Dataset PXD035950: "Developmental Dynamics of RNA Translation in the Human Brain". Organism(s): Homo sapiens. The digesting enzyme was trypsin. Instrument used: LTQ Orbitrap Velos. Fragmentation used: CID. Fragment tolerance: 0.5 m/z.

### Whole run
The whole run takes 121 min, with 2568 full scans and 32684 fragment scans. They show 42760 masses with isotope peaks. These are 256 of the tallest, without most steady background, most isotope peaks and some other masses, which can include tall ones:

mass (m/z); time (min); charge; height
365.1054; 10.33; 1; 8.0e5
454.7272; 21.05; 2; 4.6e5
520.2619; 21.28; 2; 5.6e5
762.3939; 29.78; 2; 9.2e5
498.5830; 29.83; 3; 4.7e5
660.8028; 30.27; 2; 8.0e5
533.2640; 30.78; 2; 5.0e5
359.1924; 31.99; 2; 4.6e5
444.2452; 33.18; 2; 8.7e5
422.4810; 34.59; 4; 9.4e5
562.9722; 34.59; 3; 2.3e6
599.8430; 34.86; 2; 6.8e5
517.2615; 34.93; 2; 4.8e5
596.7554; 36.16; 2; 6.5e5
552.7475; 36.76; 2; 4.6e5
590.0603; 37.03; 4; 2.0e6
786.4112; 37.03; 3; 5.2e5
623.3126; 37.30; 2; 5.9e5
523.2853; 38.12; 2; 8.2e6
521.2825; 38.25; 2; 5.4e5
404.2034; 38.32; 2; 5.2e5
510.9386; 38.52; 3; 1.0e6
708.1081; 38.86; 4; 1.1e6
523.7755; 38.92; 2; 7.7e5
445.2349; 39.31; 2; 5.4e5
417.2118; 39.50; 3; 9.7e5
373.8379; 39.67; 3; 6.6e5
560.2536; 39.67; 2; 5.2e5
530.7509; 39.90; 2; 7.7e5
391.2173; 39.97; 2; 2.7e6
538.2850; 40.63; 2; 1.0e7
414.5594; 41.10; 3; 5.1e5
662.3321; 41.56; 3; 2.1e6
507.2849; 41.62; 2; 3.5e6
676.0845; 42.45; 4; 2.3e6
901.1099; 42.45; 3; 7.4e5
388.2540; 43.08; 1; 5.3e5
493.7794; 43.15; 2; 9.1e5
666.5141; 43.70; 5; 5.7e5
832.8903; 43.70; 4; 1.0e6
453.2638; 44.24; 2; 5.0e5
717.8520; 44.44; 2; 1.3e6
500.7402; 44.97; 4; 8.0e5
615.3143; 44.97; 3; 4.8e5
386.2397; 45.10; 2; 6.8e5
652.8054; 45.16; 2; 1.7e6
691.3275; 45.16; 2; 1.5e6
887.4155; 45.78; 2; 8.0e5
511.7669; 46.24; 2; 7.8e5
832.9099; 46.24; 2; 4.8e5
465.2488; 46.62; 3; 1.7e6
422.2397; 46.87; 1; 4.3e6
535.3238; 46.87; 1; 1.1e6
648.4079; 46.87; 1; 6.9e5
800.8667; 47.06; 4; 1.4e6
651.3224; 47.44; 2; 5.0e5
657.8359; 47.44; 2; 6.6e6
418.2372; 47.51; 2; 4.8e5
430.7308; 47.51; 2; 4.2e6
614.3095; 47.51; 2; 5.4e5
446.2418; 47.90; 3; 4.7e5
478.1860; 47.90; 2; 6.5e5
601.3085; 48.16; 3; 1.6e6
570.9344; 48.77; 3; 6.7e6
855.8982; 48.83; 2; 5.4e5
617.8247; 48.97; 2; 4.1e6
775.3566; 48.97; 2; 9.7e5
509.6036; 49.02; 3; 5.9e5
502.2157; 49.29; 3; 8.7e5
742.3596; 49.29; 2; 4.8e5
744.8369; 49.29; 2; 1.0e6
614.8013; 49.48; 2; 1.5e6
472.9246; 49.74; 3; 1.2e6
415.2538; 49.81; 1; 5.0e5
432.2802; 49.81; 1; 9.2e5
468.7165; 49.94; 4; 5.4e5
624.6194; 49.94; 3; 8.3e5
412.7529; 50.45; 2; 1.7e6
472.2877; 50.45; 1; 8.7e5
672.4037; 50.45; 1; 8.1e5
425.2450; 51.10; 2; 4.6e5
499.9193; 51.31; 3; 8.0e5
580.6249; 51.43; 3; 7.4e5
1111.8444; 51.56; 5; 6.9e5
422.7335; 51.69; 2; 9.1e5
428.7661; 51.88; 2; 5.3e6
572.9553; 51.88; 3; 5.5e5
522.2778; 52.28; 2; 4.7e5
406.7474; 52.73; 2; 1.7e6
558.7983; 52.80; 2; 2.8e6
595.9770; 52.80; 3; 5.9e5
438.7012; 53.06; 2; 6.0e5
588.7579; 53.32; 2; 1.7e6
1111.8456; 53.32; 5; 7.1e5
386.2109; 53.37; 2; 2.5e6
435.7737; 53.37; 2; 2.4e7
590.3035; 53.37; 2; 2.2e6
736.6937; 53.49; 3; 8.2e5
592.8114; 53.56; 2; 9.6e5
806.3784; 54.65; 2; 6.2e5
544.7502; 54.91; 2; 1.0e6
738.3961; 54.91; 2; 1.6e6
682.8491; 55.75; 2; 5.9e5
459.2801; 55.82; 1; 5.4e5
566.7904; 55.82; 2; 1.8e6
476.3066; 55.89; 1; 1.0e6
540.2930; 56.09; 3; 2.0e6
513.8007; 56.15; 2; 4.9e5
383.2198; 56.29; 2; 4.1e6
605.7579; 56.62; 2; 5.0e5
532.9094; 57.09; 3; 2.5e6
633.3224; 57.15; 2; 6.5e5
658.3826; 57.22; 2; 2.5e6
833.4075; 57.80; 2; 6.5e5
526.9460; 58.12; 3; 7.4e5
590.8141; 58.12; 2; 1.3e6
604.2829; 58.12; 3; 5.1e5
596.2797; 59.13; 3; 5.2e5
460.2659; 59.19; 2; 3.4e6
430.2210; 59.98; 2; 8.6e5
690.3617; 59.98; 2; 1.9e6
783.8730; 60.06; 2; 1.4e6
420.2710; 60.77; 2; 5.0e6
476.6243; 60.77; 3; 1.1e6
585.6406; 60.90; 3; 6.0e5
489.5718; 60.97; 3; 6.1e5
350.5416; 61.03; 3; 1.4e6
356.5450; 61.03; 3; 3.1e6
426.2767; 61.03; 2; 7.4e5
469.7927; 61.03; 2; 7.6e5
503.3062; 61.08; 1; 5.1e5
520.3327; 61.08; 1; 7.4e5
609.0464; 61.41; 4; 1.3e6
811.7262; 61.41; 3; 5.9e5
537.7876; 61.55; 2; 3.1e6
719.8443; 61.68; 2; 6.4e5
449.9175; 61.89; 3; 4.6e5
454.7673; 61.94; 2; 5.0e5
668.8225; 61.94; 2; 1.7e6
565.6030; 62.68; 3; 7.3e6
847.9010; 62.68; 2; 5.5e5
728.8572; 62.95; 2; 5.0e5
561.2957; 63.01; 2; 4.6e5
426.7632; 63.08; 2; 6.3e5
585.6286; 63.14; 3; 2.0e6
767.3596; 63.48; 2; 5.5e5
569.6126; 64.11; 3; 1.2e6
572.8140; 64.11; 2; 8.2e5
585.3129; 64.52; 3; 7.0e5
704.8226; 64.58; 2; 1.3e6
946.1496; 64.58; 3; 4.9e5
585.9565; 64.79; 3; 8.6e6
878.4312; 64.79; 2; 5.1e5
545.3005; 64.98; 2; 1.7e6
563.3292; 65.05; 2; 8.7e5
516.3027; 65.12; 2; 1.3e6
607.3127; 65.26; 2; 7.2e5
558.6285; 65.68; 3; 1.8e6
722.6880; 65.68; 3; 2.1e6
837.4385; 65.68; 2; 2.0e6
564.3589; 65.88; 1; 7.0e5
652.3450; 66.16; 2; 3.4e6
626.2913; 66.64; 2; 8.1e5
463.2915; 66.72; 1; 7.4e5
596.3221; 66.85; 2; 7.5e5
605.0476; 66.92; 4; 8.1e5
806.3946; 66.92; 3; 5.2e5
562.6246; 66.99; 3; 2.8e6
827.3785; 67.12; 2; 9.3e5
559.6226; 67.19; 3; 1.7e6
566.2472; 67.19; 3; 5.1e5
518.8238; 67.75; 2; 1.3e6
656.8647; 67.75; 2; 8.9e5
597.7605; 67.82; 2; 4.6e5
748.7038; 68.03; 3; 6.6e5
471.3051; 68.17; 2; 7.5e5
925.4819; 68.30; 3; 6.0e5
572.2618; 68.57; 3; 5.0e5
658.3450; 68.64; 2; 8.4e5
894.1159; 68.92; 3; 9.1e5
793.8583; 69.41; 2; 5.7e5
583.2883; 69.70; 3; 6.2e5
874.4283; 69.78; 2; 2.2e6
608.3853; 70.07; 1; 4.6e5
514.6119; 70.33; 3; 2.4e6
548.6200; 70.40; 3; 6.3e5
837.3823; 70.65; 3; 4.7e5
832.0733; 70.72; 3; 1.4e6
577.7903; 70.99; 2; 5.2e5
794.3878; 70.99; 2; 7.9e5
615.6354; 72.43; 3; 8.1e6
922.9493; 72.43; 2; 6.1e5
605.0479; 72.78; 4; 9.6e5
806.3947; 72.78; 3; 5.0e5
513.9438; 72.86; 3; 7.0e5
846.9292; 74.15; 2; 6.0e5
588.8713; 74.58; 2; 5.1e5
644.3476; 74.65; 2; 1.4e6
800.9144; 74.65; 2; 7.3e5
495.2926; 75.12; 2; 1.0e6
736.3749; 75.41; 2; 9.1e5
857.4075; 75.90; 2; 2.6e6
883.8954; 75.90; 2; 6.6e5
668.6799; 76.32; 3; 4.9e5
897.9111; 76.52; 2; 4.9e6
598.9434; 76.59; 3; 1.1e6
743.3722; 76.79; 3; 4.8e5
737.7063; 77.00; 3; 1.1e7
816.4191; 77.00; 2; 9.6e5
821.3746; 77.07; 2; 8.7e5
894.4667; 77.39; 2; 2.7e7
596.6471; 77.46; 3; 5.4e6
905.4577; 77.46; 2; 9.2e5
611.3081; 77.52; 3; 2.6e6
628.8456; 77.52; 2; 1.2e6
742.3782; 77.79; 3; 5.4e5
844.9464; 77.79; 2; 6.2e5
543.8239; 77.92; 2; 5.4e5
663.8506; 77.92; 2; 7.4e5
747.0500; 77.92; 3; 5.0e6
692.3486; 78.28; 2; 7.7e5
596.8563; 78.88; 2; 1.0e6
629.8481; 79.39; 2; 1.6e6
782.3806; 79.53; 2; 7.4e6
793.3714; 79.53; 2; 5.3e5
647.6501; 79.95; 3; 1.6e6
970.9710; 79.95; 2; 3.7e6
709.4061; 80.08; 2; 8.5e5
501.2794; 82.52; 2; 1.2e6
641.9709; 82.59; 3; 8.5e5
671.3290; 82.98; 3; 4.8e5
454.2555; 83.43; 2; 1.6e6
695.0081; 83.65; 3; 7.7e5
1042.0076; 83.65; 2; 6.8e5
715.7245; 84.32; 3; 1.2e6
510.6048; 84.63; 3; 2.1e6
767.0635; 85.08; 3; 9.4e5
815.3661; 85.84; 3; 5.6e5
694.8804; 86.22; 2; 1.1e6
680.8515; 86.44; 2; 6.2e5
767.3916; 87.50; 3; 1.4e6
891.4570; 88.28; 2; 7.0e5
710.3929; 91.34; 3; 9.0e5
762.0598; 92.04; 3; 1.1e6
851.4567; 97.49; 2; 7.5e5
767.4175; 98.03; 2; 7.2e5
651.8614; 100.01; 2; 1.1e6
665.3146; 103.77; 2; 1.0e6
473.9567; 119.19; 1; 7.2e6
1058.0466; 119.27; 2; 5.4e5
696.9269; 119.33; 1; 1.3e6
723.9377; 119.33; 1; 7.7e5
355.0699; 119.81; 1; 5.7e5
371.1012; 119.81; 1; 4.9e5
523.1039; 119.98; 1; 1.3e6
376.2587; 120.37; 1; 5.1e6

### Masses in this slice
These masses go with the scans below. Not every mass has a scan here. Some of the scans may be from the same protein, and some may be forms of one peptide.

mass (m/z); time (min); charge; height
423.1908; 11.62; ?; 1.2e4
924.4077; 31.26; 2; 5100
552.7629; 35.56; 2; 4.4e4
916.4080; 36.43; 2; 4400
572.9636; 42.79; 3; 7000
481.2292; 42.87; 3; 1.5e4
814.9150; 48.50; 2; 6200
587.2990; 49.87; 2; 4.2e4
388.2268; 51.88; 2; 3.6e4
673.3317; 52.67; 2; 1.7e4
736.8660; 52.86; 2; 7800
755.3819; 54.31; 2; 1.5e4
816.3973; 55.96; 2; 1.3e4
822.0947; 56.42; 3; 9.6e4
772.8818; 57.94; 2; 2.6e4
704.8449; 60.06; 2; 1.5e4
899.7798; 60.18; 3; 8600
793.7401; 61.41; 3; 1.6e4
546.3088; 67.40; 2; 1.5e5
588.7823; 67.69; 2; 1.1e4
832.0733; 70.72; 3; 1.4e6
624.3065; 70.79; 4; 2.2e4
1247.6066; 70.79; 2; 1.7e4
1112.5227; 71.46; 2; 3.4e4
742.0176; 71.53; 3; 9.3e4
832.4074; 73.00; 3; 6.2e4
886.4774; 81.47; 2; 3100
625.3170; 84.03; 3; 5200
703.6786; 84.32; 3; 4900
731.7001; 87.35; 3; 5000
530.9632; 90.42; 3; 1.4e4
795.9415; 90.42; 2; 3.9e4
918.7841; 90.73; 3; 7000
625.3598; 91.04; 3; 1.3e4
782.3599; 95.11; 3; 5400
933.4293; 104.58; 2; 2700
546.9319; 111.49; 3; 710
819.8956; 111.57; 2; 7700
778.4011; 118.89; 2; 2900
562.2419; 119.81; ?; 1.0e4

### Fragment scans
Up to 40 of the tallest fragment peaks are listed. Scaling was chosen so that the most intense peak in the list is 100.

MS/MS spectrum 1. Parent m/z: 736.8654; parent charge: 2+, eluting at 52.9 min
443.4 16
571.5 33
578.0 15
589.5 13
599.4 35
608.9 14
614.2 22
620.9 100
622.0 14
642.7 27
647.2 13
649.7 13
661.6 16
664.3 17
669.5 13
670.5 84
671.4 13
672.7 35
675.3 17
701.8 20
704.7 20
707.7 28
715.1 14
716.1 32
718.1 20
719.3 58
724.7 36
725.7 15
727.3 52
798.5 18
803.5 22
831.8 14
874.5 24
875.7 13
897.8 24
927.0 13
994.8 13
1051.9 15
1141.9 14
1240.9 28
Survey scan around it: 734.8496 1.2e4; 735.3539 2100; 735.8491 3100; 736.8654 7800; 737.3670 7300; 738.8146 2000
Assignments:
b6+: 670.5
b5+: 599.4
y8+: 874.5
y7+: 803.5
b7+: 798.5
a4+ or y4-H2O+: 443.4
y8+ M+1: 875.7
b6+ M+1: 671.4
Top hit: LQQTQAQVDEVVD
Estimated probability: 99%
Runners-up: n/a
From: Vesicle-associated membrane protein 2 (VAMP2, P63027)

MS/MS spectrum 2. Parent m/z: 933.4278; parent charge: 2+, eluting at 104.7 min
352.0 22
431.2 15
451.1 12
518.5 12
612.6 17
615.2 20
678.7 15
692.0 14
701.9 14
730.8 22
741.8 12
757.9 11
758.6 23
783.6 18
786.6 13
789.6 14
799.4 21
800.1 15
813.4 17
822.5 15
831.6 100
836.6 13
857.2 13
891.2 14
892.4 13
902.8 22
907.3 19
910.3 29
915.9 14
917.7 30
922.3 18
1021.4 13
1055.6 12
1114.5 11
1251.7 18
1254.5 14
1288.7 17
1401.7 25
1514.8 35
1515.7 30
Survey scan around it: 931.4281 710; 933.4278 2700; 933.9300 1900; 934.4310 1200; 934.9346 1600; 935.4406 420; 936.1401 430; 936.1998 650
Assignments:
b14++: 831.6
b13+: 1514.8
b13+ M+1: 1515.7
b8+: 917.7
b12+: 1401.7
b5+: 615.2
y10+: 1251.7
y4+: 612.6
b11+: 1254.5
b7+: 789.6
y6+: 786.6
b13++: 757.9
Top hit: M[Oxidation]RDPVSSQYSSFLFW
Estimated probability: 99%
Runners-up: n/a
From: Protein AF1q (MLLT11, Q13015)

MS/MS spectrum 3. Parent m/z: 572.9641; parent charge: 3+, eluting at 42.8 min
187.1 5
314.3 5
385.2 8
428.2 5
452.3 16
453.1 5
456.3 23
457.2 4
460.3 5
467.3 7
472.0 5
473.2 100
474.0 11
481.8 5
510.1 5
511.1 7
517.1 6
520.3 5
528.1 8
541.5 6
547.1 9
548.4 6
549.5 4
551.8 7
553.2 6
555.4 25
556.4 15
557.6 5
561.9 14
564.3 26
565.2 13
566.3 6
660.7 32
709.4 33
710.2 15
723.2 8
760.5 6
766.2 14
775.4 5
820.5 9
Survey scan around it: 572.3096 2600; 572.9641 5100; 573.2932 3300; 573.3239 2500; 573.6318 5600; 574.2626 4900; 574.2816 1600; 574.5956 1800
Assignments:
y13+++: 473.2
y12++: 660.7
y15++: 766.2
y9++: 528.1
b9+: 760.5
y3-NH3+: 428.2
b2+: 187.1
Top hit: GEGGPPAPPPNLTSNRR
Estimated probability: 55%
Runners-up: n/a
From: Vesicle-associated membrane protein 2 (VAMP2, P63027), if the peptide is right

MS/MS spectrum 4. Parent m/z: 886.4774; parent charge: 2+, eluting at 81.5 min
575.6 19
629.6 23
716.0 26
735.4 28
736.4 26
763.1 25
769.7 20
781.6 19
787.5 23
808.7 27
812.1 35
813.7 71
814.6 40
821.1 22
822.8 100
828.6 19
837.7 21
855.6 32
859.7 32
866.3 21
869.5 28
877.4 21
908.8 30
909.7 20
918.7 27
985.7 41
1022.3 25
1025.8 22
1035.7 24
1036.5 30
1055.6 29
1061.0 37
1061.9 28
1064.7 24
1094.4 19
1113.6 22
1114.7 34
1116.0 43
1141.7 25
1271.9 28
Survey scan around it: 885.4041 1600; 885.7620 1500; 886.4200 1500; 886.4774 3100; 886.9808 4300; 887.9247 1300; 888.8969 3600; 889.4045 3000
Assignments:
y8+: 855.6
y10+: 1113.6
b15++: 821.1
precursor-H2O++: 877.4
Top hit: VLVALYEEPEKPNSAL
Estimated probability: 35%
Runners-up: n/a
From: c-Myc-binding protein (MYCBP, Q99417), if the peptide is right

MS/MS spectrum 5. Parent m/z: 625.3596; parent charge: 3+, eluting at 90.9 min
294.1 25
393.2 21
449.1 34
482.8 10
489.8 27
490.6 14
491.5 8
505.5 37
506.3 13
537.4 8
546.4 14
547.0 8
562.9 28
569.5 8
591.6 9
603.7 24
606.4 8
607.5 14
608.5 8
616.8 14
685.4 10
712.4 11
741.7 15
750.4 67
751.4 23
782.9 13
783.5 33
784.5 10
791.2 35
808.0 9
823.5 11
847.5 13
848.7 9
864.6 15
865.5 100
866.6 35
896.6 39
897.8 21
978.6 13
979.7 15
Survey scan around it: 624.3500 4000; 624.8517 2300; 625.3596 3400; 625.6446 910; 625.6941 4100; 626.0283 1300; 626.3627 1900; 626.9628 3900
Assignments:
y8+: 865.5
y7+: 750.4
b8+: 896.6
b9++: 505.5
y8+ M+1: 866.6
b15++: 791.2
b8++: 449.1
b7+: 783.5
b10++: 562.9
y9++: 489.8
y2+: 294.1
y7+ M+1: 751.4
y3+: 393.2
b8+ M+1: 897.8
b16++: 864.6
b14++: 741.7
y10++: 546.4
y9+: 978.6
b6+: 712.4
b7+ M+1: 784.5
b11++: 591.6
y5+: 606.4
y10-H2O++: 537.4
Top hit: IVKEELALLDGSNVVFK
Estimated probability: 99%
Runners-up: n/a
From: Prefoldin subunit 6 (PFDN6, O15212)

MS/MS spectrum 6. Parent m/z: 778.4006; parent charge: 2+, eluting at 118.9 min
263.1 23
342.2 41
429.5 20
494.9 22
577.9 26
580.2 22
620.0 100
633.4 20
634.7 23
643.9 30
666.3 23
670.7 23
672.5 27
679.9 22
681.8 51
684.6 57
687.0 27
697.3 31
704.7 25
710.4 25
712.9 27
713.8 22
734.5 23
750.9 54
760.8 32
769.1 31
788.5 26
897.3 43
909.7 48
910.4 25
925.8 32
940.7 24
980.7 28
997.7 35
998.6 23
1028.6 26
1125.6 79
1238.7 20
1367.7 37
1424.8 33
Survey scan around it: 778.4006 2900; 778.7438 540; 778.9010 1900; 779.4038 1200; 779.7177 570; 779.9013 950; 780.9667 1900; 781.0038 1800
Assignments:
b10+: 1125.6
b8+: 909.7
b3+: 342.2
b12+: 1367.7
y13+: 1424.8
y7+: 760.8
precursor-H2O++: 769.1
b11+: 1238.7
Top hit: MPIPELDLSELEGL
Estimated probability: 98%
Runners-up: n/a
From: Protein AF1q (MLLT11, Q13015)

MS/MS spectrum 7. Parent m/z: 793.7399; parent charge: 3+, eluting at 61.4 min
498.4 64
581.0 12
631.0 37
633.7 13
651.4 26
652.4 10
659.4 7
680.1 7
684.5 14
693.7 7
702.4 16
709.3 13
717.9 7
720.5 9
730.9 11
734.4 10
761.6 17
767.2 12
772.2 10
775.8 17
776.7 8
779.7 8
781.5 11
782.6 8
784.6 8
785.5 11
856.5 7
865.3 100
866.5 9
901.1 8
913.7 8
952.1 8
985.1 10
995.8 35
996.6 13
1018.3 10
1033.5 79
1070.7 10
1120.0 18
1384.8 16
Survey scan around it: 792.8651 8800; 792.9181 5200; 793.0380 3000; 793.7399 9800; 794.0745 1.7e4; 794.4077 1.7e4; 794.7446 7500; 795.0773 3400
Assignments:
y18++: 865.3
y22++: 1033.5
y9++: 498.4
y12++: 631.0
y9+: 995.8
b8+: 651.4
b17+: 1384.8
y9+ M+1: 996.6
y16-H2O++: 772.2
b8+ M+1: 652.4
a9+: 720.5
y7-NH3+: 784.6
b22++: 952.1
y13++: 659.4
Top hit: AATAPPAAPAGEGGPPAPPPNLTSNR
Estimated probability: 60%
Runners-up: n/a
From: Vesicle-associated membrane protein 2 (VAMP2, P63027), if the peptide is right

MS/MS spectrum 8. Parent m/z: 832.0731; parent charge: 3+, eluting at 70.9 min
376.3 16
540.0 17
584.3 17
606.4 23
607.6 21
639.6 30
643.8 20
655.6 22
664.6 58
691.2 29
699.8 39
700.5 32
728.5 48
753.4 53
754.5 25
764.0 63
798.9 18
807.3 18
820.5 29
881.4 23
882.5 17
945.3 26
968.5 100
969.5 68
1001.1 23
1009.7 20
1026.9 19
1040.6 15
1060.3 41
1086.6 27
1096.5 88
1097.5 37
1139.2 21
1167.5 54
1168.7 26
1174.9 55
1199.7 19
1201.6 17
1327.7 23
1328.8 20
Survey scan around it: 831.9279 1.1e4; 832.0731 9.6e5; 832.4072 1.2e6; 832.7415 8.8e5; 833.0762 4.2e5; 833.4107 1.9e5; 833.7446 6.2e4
Assignments:
y9+: 968.5
y11+: 1096.5
y9+ M+1: 969.5
b15++: 764.0
b12++: 664.6
b23++: 1174.9
y12+: 1167.5
y7+: 753.4
b14++: 728.5
b20++: 1060.3
b13++: 699.8
y11+ M+1: 1097.5
y13-H2O++: 639.6
b10+: 1086.6
y12+ M+1: 1168.7
b18++: 945.3
y7+ M+1: 754.5
b12+: 1327.7
y8+: 881.4
y6+: 606.4
b12-H2O++: 655.6
b22++: 1139.2
b12+ M+1: 1328.8
b19++: 1009.7
y20++: 1026.9
b11+: 1199.7
b16++: 807.3
b16-NH3++ or b16-H2O++: 798.9
y12++: 584.3
y4+: 376.3
Top hit: LSELDDRADALQAGASQFETSAAK
Estimated probability: 99%
Runners-up: n/a
From: Vesicle-associated membrane protein 2 (VAMP2, P63027) (or a close relative)

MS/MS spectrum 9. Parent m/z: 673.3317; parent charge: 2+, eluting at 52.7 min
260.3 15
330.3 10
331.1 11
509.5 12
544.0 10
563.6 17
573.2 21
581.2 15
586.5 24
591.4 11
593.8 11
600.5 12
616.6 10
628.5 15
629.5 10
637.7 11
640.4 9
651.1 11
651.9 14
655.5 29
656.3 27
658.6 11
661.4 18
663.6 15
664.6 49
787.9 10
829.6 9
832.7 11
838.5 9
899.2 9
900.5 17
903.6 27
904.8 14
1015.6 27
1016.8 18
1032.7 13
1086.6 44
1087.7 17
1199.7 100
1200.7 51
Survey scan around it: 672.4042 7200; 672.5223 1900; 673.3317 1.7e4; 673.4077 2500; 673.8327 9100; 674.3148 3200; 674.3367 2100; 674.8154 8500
Relative to scan 8, this peptide measures about 1148.55 Da lighter. Shared peaks include that scan's b10+ and b11+. Shifted by that mass, divided by the ion's charge: that scan's b23++ to 600.5 (b11++ here).
Assignments:
b11+: 1199.7
b11+ M+1: 1200.7
precursor-H2O++: 664.6
b10+: 1086.6
y6-H2O+ or b6-H2O+: 655.5
y8+: 903.6
b9+: 1015.6
b8+: 900.5
b10+ M+1: 1087.7
y2+: 260.3
y8+ M+1: 904.8
b11++: 600.5
b10++: 544.0
b3+: 330.3
b7+: 829.6
Top hit: LSELDDRADALQ
Estimated probability: 99%
Runners-up: n/a
From: Vesicle-associated membrane protein 2 (VAMP2, P63027) (or a close relative)

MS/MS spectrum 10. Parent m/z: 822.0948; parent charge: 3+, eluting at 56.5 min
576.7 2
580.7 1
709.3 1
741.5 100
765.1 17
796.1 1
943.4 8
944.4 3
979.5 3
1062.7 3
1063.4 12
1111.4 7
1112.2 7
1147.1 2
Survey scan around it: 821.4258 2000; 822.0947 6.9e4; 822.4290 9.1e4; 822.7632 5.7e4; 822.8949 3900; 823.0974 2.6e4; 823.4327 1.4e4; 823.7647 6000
Assignments:
y23+++: 741.5
y24+++: 765.1
y19++: 943.4
y23++: 1111.4
y22++: 1062.7
y10++: 576.7
Top hit: ATAPPAAPAGEGGPPAPPPNLTSNRR
Estimated probability: 60%
Runners-up: n/a
From: Vesicle-associated membrane protein 2 (VAMP2, P63027), if the peptide is right

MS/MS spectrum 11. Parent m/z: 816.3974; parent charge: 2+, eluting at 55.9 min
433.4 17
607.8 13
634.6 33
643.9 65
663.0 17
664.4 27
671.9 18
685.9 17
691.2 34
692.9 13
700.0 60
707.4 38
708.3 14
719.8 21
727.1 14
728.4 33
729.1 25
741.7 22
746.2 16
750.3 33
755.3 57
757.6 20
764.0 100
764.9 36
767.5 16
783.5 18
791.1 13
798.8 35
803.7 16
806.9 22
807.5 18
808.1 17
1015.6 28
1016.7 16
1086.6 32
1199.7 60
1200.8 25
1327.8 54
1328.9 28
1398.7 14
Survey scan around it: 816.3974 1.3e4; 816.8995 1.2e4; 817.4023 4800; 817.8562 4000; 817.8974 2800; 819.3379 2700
Compared with scan 9, the neutral mass is about 286.13 Da heavier. Shared peaks include scan 9's b9+, b10+ and b11+.
Assignments:
b15++: 764.0
b11+: 1199.7
b13++: 700.0
b12+: 1327.8
b10+: 1086.6
b9+: 1015.6
b12+ M+1: 1328.9
b11+ M+1: 1200.8
precursor-H2O++: 807.5
y5+: 433.4
y9+: 803.7
b9+ M+1: 1016.7
b13+: 1398.7
Top hit: LSELDDRADALQAGAS
Estimated probability: 99%
Runners-up: n/a
From: Vesicle-associated membrane protein 2 (VAMP2, P63027) (or a close relative)

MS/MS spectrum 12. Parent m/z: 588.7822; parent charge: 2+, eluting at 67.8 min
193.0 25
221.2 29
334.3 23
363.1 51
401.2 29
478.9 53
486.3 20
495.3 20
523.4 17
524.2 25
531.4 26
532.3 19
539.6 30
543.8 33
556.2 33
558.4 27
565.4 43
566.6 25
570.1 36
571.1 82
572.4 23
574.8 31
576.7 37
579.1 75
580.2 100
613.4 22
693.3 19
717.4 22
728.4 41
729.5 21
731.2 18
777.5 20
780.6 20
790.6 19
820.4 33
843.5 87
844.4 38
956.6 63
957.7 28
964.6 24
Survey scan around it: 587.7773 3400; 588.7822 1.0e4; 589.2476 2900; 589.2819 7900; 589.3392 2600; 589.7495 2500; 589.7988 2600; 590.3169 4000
Assignments:
y7+: 843.5
y8+: 956.6
y8++: 478.9
y5+: 565.4
y6+: 728.4
y7+ M+1: 844.4
b2+: 221.2
y8+ M+1: 957.7
b3+: 334.3
y6+ M+1: 729.5
Top hit: GYIDYAEFAK
Estimated probability: 65%
Runners-up: n/a
From: Multiple coagulation factor deficiency protein 2 (MCFD2, Q8NI22), if the peptide is right

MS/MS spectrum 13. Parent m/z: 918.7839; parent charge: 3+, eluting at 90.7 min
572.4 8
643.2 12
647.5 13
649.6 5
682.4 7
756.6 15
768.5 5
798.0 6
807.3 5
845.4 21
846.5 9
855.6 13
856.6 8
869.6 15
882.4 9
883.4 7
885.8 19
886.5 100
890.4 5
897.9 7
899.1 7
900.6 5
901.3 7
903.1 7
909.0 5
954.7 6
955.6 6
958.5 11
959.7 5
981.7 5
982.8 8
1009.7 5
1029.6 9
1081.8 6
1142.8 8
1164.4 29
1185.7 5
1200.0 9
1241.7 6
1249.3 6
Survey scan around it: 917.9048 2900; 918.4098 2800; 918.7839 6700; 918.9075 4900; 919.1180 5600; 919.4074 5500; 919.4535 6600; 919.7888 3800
Assignments:
y20++: 1164.4
y6+: 845.4
y15++: 885.8
y7+: 958.5
y21++: 1200.0
y8+: 1029.6
y6+ M+1: 846.5
y9+: 1142.8
y5+: 682.4
b17++: 899.1
y22++: 1249.3
y10+: 1241.7
y7+ M+1: 959.7
Top hit: Q[Deamidated]QVAPTDDETGKELVLALYDYQEK
Estimated probability: 40%
Runners-up: QQ[Deamidated]VAPTDDETGKELVLALYDYQEK, probability 25%
From: Spectrin alpha chain, non-erythrocytic 1 (SPTAN1, Q13813), if the peptide is right

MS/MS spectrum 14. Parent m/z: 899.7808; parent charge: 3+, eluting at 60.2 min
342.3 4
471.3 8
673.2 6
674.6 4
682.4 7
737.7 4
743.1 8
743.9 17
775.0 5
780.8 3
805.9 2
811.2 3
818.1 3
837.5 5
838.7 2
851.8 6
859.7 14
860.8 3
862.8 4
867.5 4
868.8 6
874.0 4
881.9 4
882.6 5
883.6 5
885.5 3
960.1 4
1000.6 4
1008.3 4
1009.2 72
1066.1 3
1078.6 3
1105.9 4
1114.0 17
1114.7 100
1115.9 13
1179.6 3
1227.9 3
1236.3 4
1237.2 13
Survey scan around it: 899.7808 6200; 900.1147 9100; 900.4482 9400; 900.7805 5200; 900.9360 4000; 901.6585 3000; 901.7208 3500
Assignments:
y20++: 1114.0
y15++: 859.7
y20+++: 743.1
b4+: 471.3
b6+: 682.4
y6+: 837.5
b15++: 775.0
y5+: 674.6
y22++: 1236.3
y17++: 960.1
b3+: 342.3
y8+: 1078.6
y6+ M+1: 838.7
Top hit: LLDEPNPNSPANSQAAQLYQENKR
Estimated probability: 90%
Runners-up: n/a
From: Ubiquitin-conjugating enzyme E2 B (UBE2B, P63146) (or a close relative)

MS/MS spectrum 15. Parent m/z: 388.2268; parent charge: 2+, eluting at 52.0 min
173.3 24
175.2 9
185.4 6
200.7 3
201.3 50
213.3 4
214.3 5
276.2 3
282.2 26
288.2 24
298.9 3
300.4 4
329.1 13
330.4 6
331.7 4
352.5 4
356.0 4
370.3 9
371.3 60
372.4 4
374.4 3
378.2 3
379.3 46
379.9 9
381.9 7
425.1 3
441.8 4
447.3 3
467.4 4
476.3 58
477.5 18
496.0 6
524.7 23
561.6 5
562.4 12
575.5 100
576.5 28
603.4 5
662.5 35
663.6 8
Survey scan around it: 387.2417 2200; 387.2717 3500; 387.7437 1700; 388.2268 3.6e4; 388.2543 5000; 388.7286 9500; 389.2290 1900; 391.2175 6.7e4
Assignments:
y5+: 575.5
y4+: 476.3
b2+: 201.3
precursor-H2O++: 379.3
y6+: 662.5
y5+ M+1: 576.5
b3-H2O+: 282.2
y2+ or a2+: 173.3
y5++: 288.2
y4+ M+1: 477.5
y3+: 329.1
y6+ M+1: 663.6
b5+: 603.4
b3+: 300.4
b4+: 447.3
Top hit: ISVFRPG
Estimated probability: 98%
Runners-up: n/a
From: Single-stranded DNA-binding protein, mitochondrial (SSBP1, Q04837)

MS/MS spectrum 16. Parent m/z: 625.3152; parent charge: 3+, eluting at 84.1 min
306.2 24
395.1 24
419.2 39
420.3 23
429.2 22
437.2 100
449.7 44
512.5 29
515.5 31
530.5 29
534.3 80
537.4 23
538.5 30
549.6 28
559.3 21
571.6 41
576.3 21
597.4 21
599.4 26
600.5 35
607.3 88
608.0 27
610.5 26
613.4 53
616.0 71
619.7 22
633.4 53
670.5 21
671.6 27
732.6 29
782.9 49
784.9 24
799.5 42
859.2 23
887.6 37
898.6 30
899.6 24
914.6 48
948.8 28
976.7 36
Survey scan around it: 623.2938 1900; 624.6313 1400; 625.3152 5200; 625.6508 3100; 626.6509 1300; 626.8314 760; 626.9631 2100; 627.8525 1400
Assignments:
y4+: 534.3
y5+: 633.4
b8++: 449.7
b7+: 799.5
y3+: 419.2
y8+: 976.7
b5+: 600.5
b8+: 898.6
y9++: 538.5
y6+: 732.6
b6+: 671.6
b14++: 784.9
y2+: 306.2
precursor-H2O+++: 619.7
Top hit: LQ[Deamidated]QTQAQVDEVVDIMR
Estimated probability: 30%
Runners-up: LQQTQ[Deamidated]AQVDEVVDIMR, probability 25%; LQQTQAQ[Deamidated]VDEVVDIMR, probability 20%; LQQ[Deamidated]TQAQVDEVVDIMR, probability 20%
From: Vesicle-associated membrane protein 2 (VAMP2, P63027)

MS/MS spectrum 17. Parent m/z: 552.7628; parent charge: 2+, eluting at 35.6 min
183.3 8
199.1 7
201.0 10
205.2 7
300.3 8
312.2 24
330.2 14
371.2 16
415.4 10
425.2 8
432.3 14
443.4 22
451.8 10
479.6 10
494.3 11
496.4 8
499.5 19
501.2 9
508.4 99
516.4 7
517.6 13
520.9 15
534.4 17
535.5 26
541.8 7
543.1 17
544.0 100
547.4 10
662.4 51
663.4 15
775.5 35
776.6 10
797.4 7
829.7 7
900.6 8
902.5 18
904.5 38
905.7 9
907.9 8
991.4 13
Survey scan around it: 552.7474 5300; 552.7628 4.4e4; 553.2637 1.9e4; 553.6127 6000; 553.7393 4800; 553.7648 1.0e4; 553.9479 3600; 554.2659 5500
Compared with scan 9, this peptide measures about 241.14 Da lighter. The peaks in common include that scan's b3+ and b8+. Shifted by that mass: that scan's y8+ to 662.4 (y6+ here).
Assignments:
precursor-H2O++: 544.0
b9++: 508.4
y6+: 662.4
y8+: 904.5
y7+: 775.5
b3-H2O+: 312.2
b4+: 443.4
y6+ M+1: 663.4
y4+: 432.3
b3+: 330.2
y9+: 991.4
y5+: 547.4
y7+ M+1: 776.6
y8+ M+1: 905.7
b2-H2O+: 183.3
b8+: 900.6
y9++: 496.4
y2+: 205.2
Top hit: LSELDDRADA
Estimated probability: 99%
Runners-up: n/a
From: Vesicle-associated membrane protein 2 (VAMP2, P63027) (or a close relative)

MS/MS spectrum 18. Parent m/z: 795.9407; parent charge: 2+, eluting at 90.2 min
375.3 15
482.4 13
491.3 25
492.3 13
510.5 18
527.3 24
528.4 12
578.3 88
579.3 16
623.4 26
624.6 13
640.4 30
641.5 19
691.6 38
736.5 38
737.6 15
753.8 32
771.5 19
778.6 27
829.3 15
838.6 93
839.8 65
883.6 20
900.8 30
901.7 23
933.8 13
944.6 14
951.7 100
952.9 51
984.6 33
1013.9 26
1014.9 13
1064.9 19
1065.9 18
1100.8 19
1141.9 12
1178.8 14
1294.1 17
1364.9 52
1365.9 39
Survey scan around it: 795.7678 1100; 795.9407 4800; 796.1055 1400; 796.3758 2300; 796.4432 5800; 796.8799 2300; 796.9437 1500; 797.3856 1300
Assignments:
y8+: 951.7
y7+: 838.6
y5+: 578.3
y12+: 1364.9
y8+ M+1: 952.9
y12+ M+1: 1365.9
y6+: 691.6
b7+: 753.8
b8+: 900.8
b6+: 640.4
b6-NH3+: 623.4
b9+: 1013.9
y4+: 491.3
b5+: 527.3
b8-NH3+: 883.6
y9+: 1064.9
b10+: 1100.8
b5-NH3+: 510.5
y11+: 1294.1
y5+ M+1: 579.3
y10+: 1178.8
b9+ M+1: 1014.9
Top hit: IIADNIIFLSDQTK
Estimated probability: 99%
Runners-up: n/a
From: Single-stranded DNA-binding protein, mitochondrial (SSBP1, Q04837)

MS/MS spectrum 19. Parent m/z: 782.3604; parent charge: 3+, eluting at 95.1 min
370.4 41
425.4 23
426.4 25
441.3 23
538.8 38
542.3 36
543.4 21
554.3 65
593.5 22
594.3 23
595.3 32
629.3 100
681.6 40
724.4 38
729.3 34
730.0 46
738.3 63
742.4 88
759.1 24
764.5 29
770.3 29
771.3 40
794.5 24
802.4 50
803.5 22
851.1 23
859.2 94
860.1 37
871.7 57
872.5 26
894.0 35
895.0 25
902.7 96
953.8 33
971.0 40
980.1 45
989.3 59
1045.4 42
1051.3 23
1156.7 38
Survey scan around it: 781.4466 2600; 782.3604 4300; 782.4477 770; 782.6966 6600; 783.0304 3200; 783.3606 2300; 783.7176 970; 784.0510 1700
Assignments:
y6+: 629.3
b16++: 902.7
b15++: 859.2
y7+: 742.4
b13++: 738.3
y8+: 871.7
b14++: 802.4
b19++: 1045.4
y3+: 370.4
b12++: 681.6
y11+: 1156.7
b9++: 538.8
y5+: 542.3
b10++: 595.3
y4+: 441.3
b7++: 425.4
Top hit: M[Oxidation]HDYDGNNLLDGLELSTAITH
Estimated probability: 99%
Runners-up: n/a
From: Multiple coagulation factor deficiency protein 2 (MCFD2, Q8NI22)

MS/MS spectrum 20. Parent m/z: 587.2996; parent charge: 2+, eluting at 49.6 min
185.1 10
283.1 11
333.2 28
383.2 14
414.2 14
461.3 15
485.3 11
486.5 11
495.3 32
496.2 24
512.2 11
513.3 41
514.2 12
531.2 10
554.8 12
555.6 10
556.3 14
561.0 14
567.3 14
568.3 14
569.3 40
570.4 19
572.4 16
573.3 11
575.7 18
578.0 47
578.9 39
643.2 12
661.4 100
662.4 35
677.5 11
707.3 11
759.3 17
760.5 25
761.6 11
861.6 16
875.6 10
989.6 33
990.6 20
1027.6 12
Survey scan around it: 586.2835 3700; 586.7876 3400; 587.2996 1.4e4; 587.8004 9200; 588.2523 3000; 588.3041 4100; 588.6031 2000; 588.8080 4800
Assignments:
y5+: 661.4
precursor-H2O++: 578.0
b5+: 513.3
y5+ M+1: 662.4
y8+: 989.6
y8++ or b5-H2O+: 495.3
y2+: 333.2
y6+: 760.5
y8+ M+1: 990.6
y3+: 461.3
b4+: 414.2
b6-NH3+: 567.3
a6+: 556.3
b5+ M+1: 514.2
b9+: 1027.6
a5+: 485.3
y6+ M+1: 761.6
b2+: 185.1
y7+: 875.6
Top hit: LANDVAEQWK
Estimated probability: 99%
Runners-up: n/a
From: Ubiquitin-conjugating enzyme E2 N (UBE2N, P61088)

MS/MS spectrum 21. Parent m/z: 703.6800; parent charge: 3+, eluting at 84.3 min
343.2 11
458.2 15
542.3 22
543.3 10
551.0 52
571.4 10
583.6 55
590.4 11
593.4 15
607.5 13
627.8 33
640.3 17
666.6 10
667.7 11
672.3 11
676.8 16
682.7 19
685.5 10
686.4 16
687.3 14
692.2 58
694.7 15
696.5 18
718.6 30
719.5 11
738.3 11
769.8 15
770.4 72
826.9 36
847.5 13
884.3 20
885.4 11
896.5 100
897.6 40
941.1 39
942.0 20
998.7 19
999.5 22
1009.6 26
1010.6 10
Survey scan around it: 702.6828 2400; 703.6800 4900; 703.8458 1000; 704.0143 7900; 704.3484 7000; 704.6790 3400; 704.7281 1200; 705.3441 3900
Assignments: none
Top hit: not identified

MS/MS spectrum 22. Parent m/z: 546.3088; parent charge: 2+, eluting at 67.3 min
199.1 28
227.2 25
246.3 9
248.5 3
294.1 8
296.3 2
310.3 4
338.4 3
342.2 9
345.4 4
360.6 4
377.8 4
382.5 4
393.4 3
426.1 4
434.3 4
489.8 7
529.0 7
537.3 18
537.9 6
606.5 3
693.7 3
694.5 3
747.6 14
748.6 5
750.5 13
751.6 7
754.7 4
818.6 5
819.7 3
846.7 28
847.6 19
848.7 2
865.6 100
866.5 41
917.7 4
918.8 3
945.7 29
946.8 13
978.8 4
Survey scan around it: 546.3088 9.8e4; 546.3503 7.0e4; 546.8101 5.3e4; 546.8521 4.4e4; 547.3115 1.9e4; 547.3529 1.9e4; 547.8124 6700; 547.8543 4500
Compared with scan 5, this peptide measures about 782.45 Da lighter. Shared peaks include that scan's y2+, y3+, y5+, y7+, y8+ and y9++.
Assignments:
y8+: 865.6
y8+ M+1: 866.5
b9+: 945.7
a2+: 199.1
b2+: 227.2
precursor-H2O++: 537.3
b9+ M+1: 946.8
y7+: 750.5
b3+: 342.2
y2+: 294.1
y7+ M+1: 751.6
y9++: 489.8
y3+: 393.4
y5+: 606.5
Top hit: LLDGSNVVFK
Estimated probability: 99%
Runners-up: n/a
From: Prefoldin subunit 6 (PFDN6, O15212)

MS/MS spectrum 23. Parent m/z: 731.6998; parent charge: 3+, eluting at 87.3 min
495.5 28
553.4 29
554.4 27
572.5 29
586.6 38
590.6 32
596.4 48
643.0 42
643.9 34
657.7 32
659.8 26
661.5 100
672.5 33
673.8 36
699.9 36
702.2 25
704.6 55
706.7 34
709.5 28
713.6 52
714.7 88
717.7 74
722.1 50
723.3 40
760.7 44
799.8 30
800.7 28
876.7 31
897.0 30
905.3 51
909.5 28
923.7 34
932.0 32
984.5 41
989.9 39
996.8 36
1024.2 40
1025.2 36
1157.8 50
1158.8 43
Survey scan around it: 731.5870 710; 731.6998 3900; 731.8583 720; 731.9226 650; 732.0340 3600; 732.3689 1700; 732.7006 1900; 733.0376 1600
Against scan 20, the neutral mass is about 1019.49 Da heavier. Recurring here: that scan's y5+, y6+ and y8+.
Assignments:
y5+: 661.5
b14++: 717.7
y16++: 905.3
b6+: 596.4
y6+: 760.7
b19++: 1024.2
y8+: 989.9
b9+: 923.7
y4+: 590.6
y14++: 799.8
y4-H2O+: 572.5
y8++: 495.5
b13++: 659.8
Top hit: LLSAPNPDDPLANDVAEQWK
Estimated probability: 85%
Runners-up: n/a
From: Ubiquitin-conjugating enzyme E2 N (UBE2N, P61088)

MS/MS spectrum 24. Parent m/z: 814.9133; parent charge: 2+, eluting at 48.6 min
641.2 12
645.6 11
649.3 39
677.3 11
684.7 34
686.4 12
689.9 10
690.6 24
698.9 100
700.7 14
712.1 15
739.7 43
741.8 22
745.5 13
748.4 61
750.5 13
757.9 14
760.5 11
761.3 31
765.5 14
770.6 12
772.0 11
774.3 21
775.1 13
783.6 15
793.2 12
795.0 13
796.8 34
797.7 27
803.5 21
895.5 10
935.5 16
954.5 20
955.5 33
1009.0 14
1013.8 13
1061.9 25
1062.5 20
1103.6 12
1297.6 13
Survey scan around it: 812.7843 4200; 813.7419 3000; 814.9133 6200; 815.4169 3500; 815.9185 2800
Assignments:
b12++: 698.9
b13++: 748.4
b11++: 649.3
y7+: 803.5
b8+: 954.5
b11+: 1297.6
y10+: 1103.6
Top hit: RLQQTQAQVDEVVD
Estimated probability: 50%
Runners-up: n/a
From: Vesicle-associated membrane protein 2 (VAMP2, P63027), if the peptide is right

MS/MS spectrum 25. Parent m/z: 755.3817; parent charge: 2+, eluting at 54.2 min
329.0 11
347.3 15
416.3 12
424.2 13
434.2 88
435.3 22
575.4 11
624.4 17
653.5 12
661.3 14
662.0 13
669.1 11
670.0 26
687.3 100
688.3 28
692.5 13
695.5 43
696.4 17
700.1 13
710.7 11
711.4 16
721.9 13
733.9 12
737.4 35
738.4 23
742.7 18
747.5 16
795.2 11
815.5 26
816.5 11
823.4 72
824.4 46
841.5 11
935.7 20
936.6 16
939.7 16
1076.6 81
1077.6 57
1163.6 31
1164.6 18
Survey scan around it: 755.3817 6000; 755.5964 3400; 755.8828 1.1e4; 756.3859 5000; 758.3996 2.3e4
Assignments:
y8+: 687.3
y5+: 434.2
b12+: 1076.6
b9+: 823.4
b12+ M+1: 1077.6
b9+ M+1: 824.4
b8+: 695.5
b13+: 1163.6
y8+ M+1: 688.3
y9+: 815.5
y5+ M+1: 435.3
b13+ M+1: 1164.6
b8+ M+1: 696.4
y4+: 347.3
b5+: 424.2
y5-H2O+: 416.3
y9+ M+1: 816.5
Top hit: AVPGVAAEQPGVSPSGS
Estimated probability: 90%
Runners-up: n/a
From: Mitochondrial import inner membrane translocase subunit Tim10 B (TIMM10B, Q9Y5J6)

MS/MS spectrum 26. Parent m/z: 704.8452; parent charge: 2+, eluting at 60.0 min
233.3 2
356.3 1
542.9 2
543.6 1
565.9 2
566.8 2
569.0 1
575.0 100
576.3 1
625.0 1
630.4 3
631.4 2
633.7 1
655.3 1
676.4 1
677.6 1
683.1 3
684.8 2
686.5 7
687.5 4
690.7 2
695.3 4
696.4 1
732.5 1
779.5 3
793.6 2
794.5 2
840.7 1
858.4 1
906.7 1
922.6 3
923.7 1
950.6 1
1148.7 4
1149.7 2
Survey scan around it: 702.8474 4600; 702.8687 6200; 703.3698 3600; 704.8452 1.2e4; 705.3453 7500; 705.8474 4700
Assignments:
y10++: 575.0
y10+: 1148.7
y6+: 630.4
y8+: 922.6
b6+: 779.5
y7+: 793.6
y10+ M+1: 1149.7
y6+ M+1: 631.4
y8+ M+1: 923.7
Top hit: FLPEEYPM[Oxidation]AAPK
Estimated probability: 70%
Runners-up: n/a
From: Ubiquitin-conjugating enzyme E2 N (UBE2N, P61088), if the peptide is right

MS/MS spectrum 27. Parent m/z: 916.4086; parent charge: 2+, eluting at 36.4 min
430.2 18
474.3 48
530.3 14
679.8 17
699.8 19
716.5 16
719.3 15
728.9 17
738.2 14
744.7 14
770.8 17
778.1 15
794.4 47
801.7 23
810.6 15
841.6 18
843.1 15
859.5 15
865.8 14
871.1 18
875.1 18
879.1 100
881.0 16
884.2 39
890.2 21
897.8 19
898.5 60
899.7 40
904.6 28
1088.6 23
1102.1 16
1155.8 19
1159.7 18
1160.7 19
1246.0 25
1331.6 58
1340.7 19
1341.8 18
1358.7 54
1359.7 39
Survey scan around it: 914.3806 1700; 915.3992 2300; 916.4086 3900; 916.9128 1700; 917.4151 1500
Assignments:
b17++: 879.1
y13+: 1331.6
b13+: 1358.7
y5+: 474.3
y16++: 794.4
b13+ M+1: 1359.7
y10+: 1088.6
b13-H2O+: 1340.7
y11+: 1159.7
b4+: 430.2
b13-H2O+ M+1: 1341.8
y7+ or a8+: 716.5
b9+: 859.5
b8+: 744.7
Top hit: MIGQATAADQEKNPEGDG
Estimated probability: 99%
Runners-up: n/a
From: Protein AF1q (MLLT11, Q13015)

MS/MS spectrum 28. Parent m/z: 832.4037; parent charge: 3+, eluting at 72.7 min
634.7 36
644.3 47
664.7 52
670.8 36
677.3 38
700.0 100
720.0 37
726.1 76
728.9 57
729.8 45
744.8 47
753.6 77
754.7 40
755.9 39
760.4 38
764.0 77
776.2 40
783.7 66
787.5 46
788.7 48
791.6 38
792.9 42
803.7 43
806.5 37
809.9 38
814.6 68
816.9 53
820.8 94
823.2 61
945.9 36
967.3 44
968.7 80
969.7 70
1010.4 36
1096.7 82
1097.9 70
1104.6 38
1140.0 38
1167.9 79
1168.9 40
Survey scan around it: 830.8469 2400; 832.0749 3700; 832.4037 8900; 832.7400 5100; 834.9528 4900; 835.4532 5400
Assignments: none
Top hit: no peptide assigned

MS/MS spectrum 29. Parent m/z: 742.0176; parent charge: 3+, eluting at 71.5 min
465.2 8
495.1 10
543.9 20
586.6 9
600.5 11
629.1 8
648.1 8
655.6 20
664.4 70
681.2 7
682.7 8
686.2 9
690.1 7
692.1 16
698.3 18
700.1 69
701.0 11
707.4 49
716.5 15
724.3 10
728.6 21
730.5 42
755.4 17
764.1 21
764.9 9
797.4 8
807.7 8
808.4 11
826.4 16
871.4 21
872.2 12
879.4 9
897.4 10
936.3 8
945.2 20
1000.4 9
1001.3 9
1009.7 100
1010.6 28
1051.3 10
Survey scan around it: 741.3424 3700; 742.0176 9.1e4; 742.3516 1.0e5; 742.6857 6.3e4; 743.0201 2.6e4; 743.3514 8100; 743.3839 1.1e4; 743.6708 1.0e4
Relative to scan 8, the neutral mass is about 270.17 Da lighter. Shared peaks include scan 8's b12++, b13++, b14++, b15++, b16++, b18++ and b19++. Shifted by that mass: scan 8's y9+ to 698.3 (y6+ here), y11+ to 826.4 (y8+ here), y12+ to 897.4 (y9+ here).
Assignments:
b19++: 1009.7
b12++: 664.4
b13++: 700.1
b14++: 728.6
b17++: 871.4
b15++: 764.1
b10++: 543.9
b18++: 945.2
y6+: 698.3
y8+: 826.4
b11++: 600.5
y8-H2O+: 808.4
y9+: 897.4
y9-H2O+: 879.4
y4-H2O+: 465.2
b16++: 807.7
y6-NH3+: 681.2
Top hit: LSELDDRADALQAGASQFETS
Estimated probability: 99%
Runners-up: n/a
From: Vesicle-associated membrane protein 2 (VAMP2, P63027) (or a close relative)

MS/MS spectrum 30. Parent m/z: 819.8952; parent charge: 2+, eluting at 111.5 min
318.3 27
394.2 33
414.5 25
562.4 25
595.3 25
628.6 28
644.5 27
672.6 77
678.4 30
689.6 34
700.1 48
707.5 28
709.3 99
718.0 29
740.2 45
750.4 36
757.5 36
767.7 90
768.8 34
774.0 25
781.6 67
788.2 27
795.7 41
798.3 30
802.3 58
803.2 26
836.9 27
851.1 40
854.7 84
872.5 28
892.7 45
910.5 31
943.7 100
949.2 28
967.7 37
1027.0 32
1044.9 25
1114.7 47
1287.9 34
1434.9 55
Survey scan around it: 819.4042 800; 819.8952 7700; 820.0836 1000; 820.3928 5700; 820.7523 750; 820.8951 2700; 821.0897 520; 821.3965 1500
Assignments:
b9+: 943.7
y6+: 767.7
b8-H2O+: 854.7
b6+: 672.6
b13+: 1434.9
y9+: 1114.7
y8+: 967.7
b12+: 1287.9
y6+ M+1: 768.8
a6+: 644.5
y4+: 595.3
b10+: 1044.9
Top hit: NPVTIFSLATNEM[Oxidation]W
Estimated probability: 99%
Runners-up: n/a
From: Single-stranded DNA-binding protein, mitochondrial (SSBP1, Q04837)

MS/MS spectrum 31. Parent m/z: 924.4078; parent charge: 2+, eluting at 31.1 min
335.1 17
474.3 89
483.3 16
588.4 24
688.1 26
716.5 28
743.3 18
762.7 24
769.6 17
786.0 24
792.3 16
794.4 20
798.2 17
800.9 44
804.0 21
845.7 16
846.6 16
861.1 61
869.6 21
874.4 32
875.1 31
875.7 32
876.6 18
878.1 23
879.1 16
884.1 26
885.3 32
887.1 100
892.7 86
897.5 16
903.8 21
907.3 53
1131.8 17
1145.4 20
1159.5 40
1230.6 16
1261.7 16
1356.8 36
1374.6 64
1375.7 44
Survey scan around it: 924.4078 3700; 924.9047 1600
Against scan 27, this peptide measures about 16.00 Da heavier. The peaks in common include scan 27's y5+, y11+ and y16++. Moved by the same mass, divided by the ion's charge: scan 27's b13+ to 1374.6, b17++ to 887.1.
Assignments:
b17++: 887.1
y5+: 474.3
b13+: 1374.6
b15++: 800.9
b13+ M+1: 1375.7
y11+: 1159.5
b13-H2O+: 1356.8
y7+: 716.5
b13++: 688.1
y6+: 588.4
y16++: 794.4
b8-NH3+: 743.3
y12+: 1230.6
Top hit: M[Oxidation]IGQATAADQEKNPEGDG
Estimated probability: 99%
Runners-up: n/a
From: Protein AF1q (MLLT11, Q13015)

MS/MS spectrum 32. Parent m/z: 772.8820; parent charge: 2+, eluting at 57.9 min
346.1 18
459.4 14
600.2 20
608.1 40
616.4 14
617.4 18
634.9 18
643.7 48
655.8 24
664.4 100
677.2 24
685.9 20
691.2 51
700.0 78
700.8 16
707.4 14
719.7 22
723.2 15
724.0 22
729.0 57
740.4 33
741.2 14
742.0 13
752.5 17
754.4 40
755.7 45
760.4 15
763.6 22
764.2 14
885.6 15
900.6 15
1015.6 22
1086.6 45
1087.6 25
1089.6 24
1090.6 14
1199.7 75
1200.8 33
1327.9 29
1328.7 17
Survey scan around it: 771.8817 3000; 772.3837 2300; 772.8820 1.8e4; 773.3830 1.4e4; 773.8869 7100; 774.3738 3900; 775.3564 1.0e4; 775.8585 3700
Against scan 11, this peptide measures about 87.03 Da lighter. The peaks in common include that scan's b9+, b10+, b11+, b12+ and b13++. Moved by the same mass: that scan's y5+ to 346.1 (y4+ here).
Assignments:
b13++: 700.0
b11+: 1199.7
b10+: 1086.6
b11+ M+1: 1200.8
b12+: 1327.9
b10+ M+1: 1087.6
b9+: 1015.6
y4+: 346.1
b12+ M+1: 1328.7
b8+: 900.6
y5+: 459.4
precursor-H2O++: 764.2
Top hit: LSELDDRADALQAGA
Estimated probability: 99%
Runners-up: n/a
From: Vesicle-associated membrane protein 2 (VAMP2, P63027) (or a close relative)

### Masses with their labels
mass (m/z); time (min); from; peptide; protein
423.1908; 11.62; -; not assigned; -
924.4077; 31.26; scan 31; M[Oxidation]IGQATAADQEKNPEGDG; MLLT11
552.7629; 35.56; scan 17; LSELDDRADA; VAMP2 (or a close relative)
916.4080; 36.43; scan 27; MIGQATAADQEKNPEGDG; MLLT11
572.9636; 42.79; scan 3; GEGGPPAPPPNLTSNRR (uncertain); VAMP2, if the peptide is right
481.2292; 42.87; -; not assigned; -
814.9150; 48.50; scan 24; RLQQTQAQVDEVVD (only a guess); VAMP2, if the peptide is right
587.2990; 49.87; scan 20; LANDVAEQWK; UBE2N
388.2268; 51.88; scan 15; ISVFRPG; SSBP1
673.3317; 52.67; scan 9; LSELDDRADALQ; VAMP2 (or a close relative)
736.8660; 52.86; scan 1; LQQTQAQVDEVVD; VAMP2
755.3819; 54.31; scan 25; AVPGVAAEQPGVSPSGS; TIMM10B
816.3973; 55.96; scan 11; LSELDDRADALQAGAS; VAMP2 (or a close relative)
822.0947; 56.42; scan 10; ATAPPAAPAGEGGPPAPPPNLTSNRR (uncertain); VAMP2, if the peptide is right
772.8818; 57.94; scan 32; LSELDDRADALQAGA; VAMP2 (or a close relative)
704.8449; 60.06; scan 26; FLPEEYPM[Oxidation]AAPK (uncertain); UBE2N, if the peptide is right
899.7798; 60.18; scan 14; LLDEPNPNSPANSQAAQLYQENKR; UBE2B (or a close relative)
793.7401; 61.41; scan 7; AATAPPAAPAGEGGPPAPPPNLTSNR (uncertain); VAMP2, if the peptide is right
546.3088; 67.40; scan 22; LLDGSNVVFK; PFDN6
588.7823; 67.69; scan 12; GYIDYAEFAK (uncertain); MCFD2, if the peptide is right
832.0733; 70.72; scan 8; LSELDDRADALQAGASQFETSAAK; VAMP2 (or a close relative)
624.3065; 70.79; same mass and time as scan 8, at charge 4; LSELDDRADALQAGASQFETSAAK; VAMP2 (or a close relative)
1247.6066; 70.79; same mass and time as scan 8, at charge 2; LSELDDRADALQAGASQFETSAAK; VAMP2 (or a close relative)
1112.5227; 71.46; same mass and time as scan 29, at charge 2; LSELDDRADALQAGASQFETS; VAMP2 (or a close relative)
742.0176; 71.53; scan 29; LSELDDRADALQAGASQFETS; VAMP2 (or a close relative)
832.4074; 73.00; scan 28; not assigned; -
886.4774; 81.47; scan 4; VLVALYEEPEKPNSAL (only a guess); MYCBP, if the peptide is right
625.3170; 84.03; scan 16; LQ[Deamidated]QTQAQVDEVVDIMR (site uncertain); VAMP2
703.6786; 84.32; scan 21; not assigned; -
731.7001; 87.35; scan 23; LLSAPNPDDPLANDVAEQWK; UBE2N
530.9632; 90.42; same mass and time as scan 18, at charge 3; IIADNIIFLSDQTK; SSBP1
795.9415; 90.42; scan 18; IIADNIIFLSDQTK; SSBP1
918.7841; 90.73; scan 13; Q[Deamidated]QVAPTDDETGKELVLALYDYQEK (only a guess); SPTAN1, if the peptide is right
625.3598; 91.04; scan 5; IVKEELALLDGSNVVFK; PFDN6
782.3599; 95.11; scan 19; M[Oxidation]HDYDGNNLLDGLELSTAITH; MCFD2
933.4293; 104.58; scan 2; M[Oxidation]RDPVSSQYSSFLFW; MLLT11
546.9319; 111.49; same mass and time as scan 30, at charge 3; NPVTIFSLATNEM[Oxidation]W; SSBP1
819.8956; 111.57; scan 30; NPVTIFSLATNEM[Oxidation]W; SSBP1
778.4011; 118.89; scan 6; MPIPELDLSELEGL; MLLT11
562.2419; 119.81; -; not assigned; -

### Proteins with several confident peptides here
- Scans 1, 8, 9, 11, 16, 17, 29 and 32: 8 peptides of Vesicle-associated membrane protein 2 (VAMP2, P63027). These scans cover residues 32-47 and 60-83 of its 116 residues. 6 of the peptides could also come from a close relative. Scans 3, 7, 10 and 24 may belong here too.
- Scans 2, 6, 27 and 31: 3 peptides of Protein AF1q (MLLT11, Q13015). These scans cover residues 1-15, 17-30 and 48-65 of its 90 residues.
- Scans 5 and 22: 2 peptides of Prefoldin subunit 6 (PFDN6, O15212). These scans cover residues 42-58 of its 129 residues.
- Scans 15, 18 and 30: 3 peptides of Single-stranded DNA-binding protein, mitochondrial (SSBP1, Q04837). These scans cover residues 52-65, 87-93 and 132-145 of its 148 residues.
- Scans 20 and 23: 2 peptides of Ubiquitin-conjugating enzyme E2 N (UBE2N, P61088). These scans cover residues 111-130 of its 152 residues. Scan 26 may belong here too.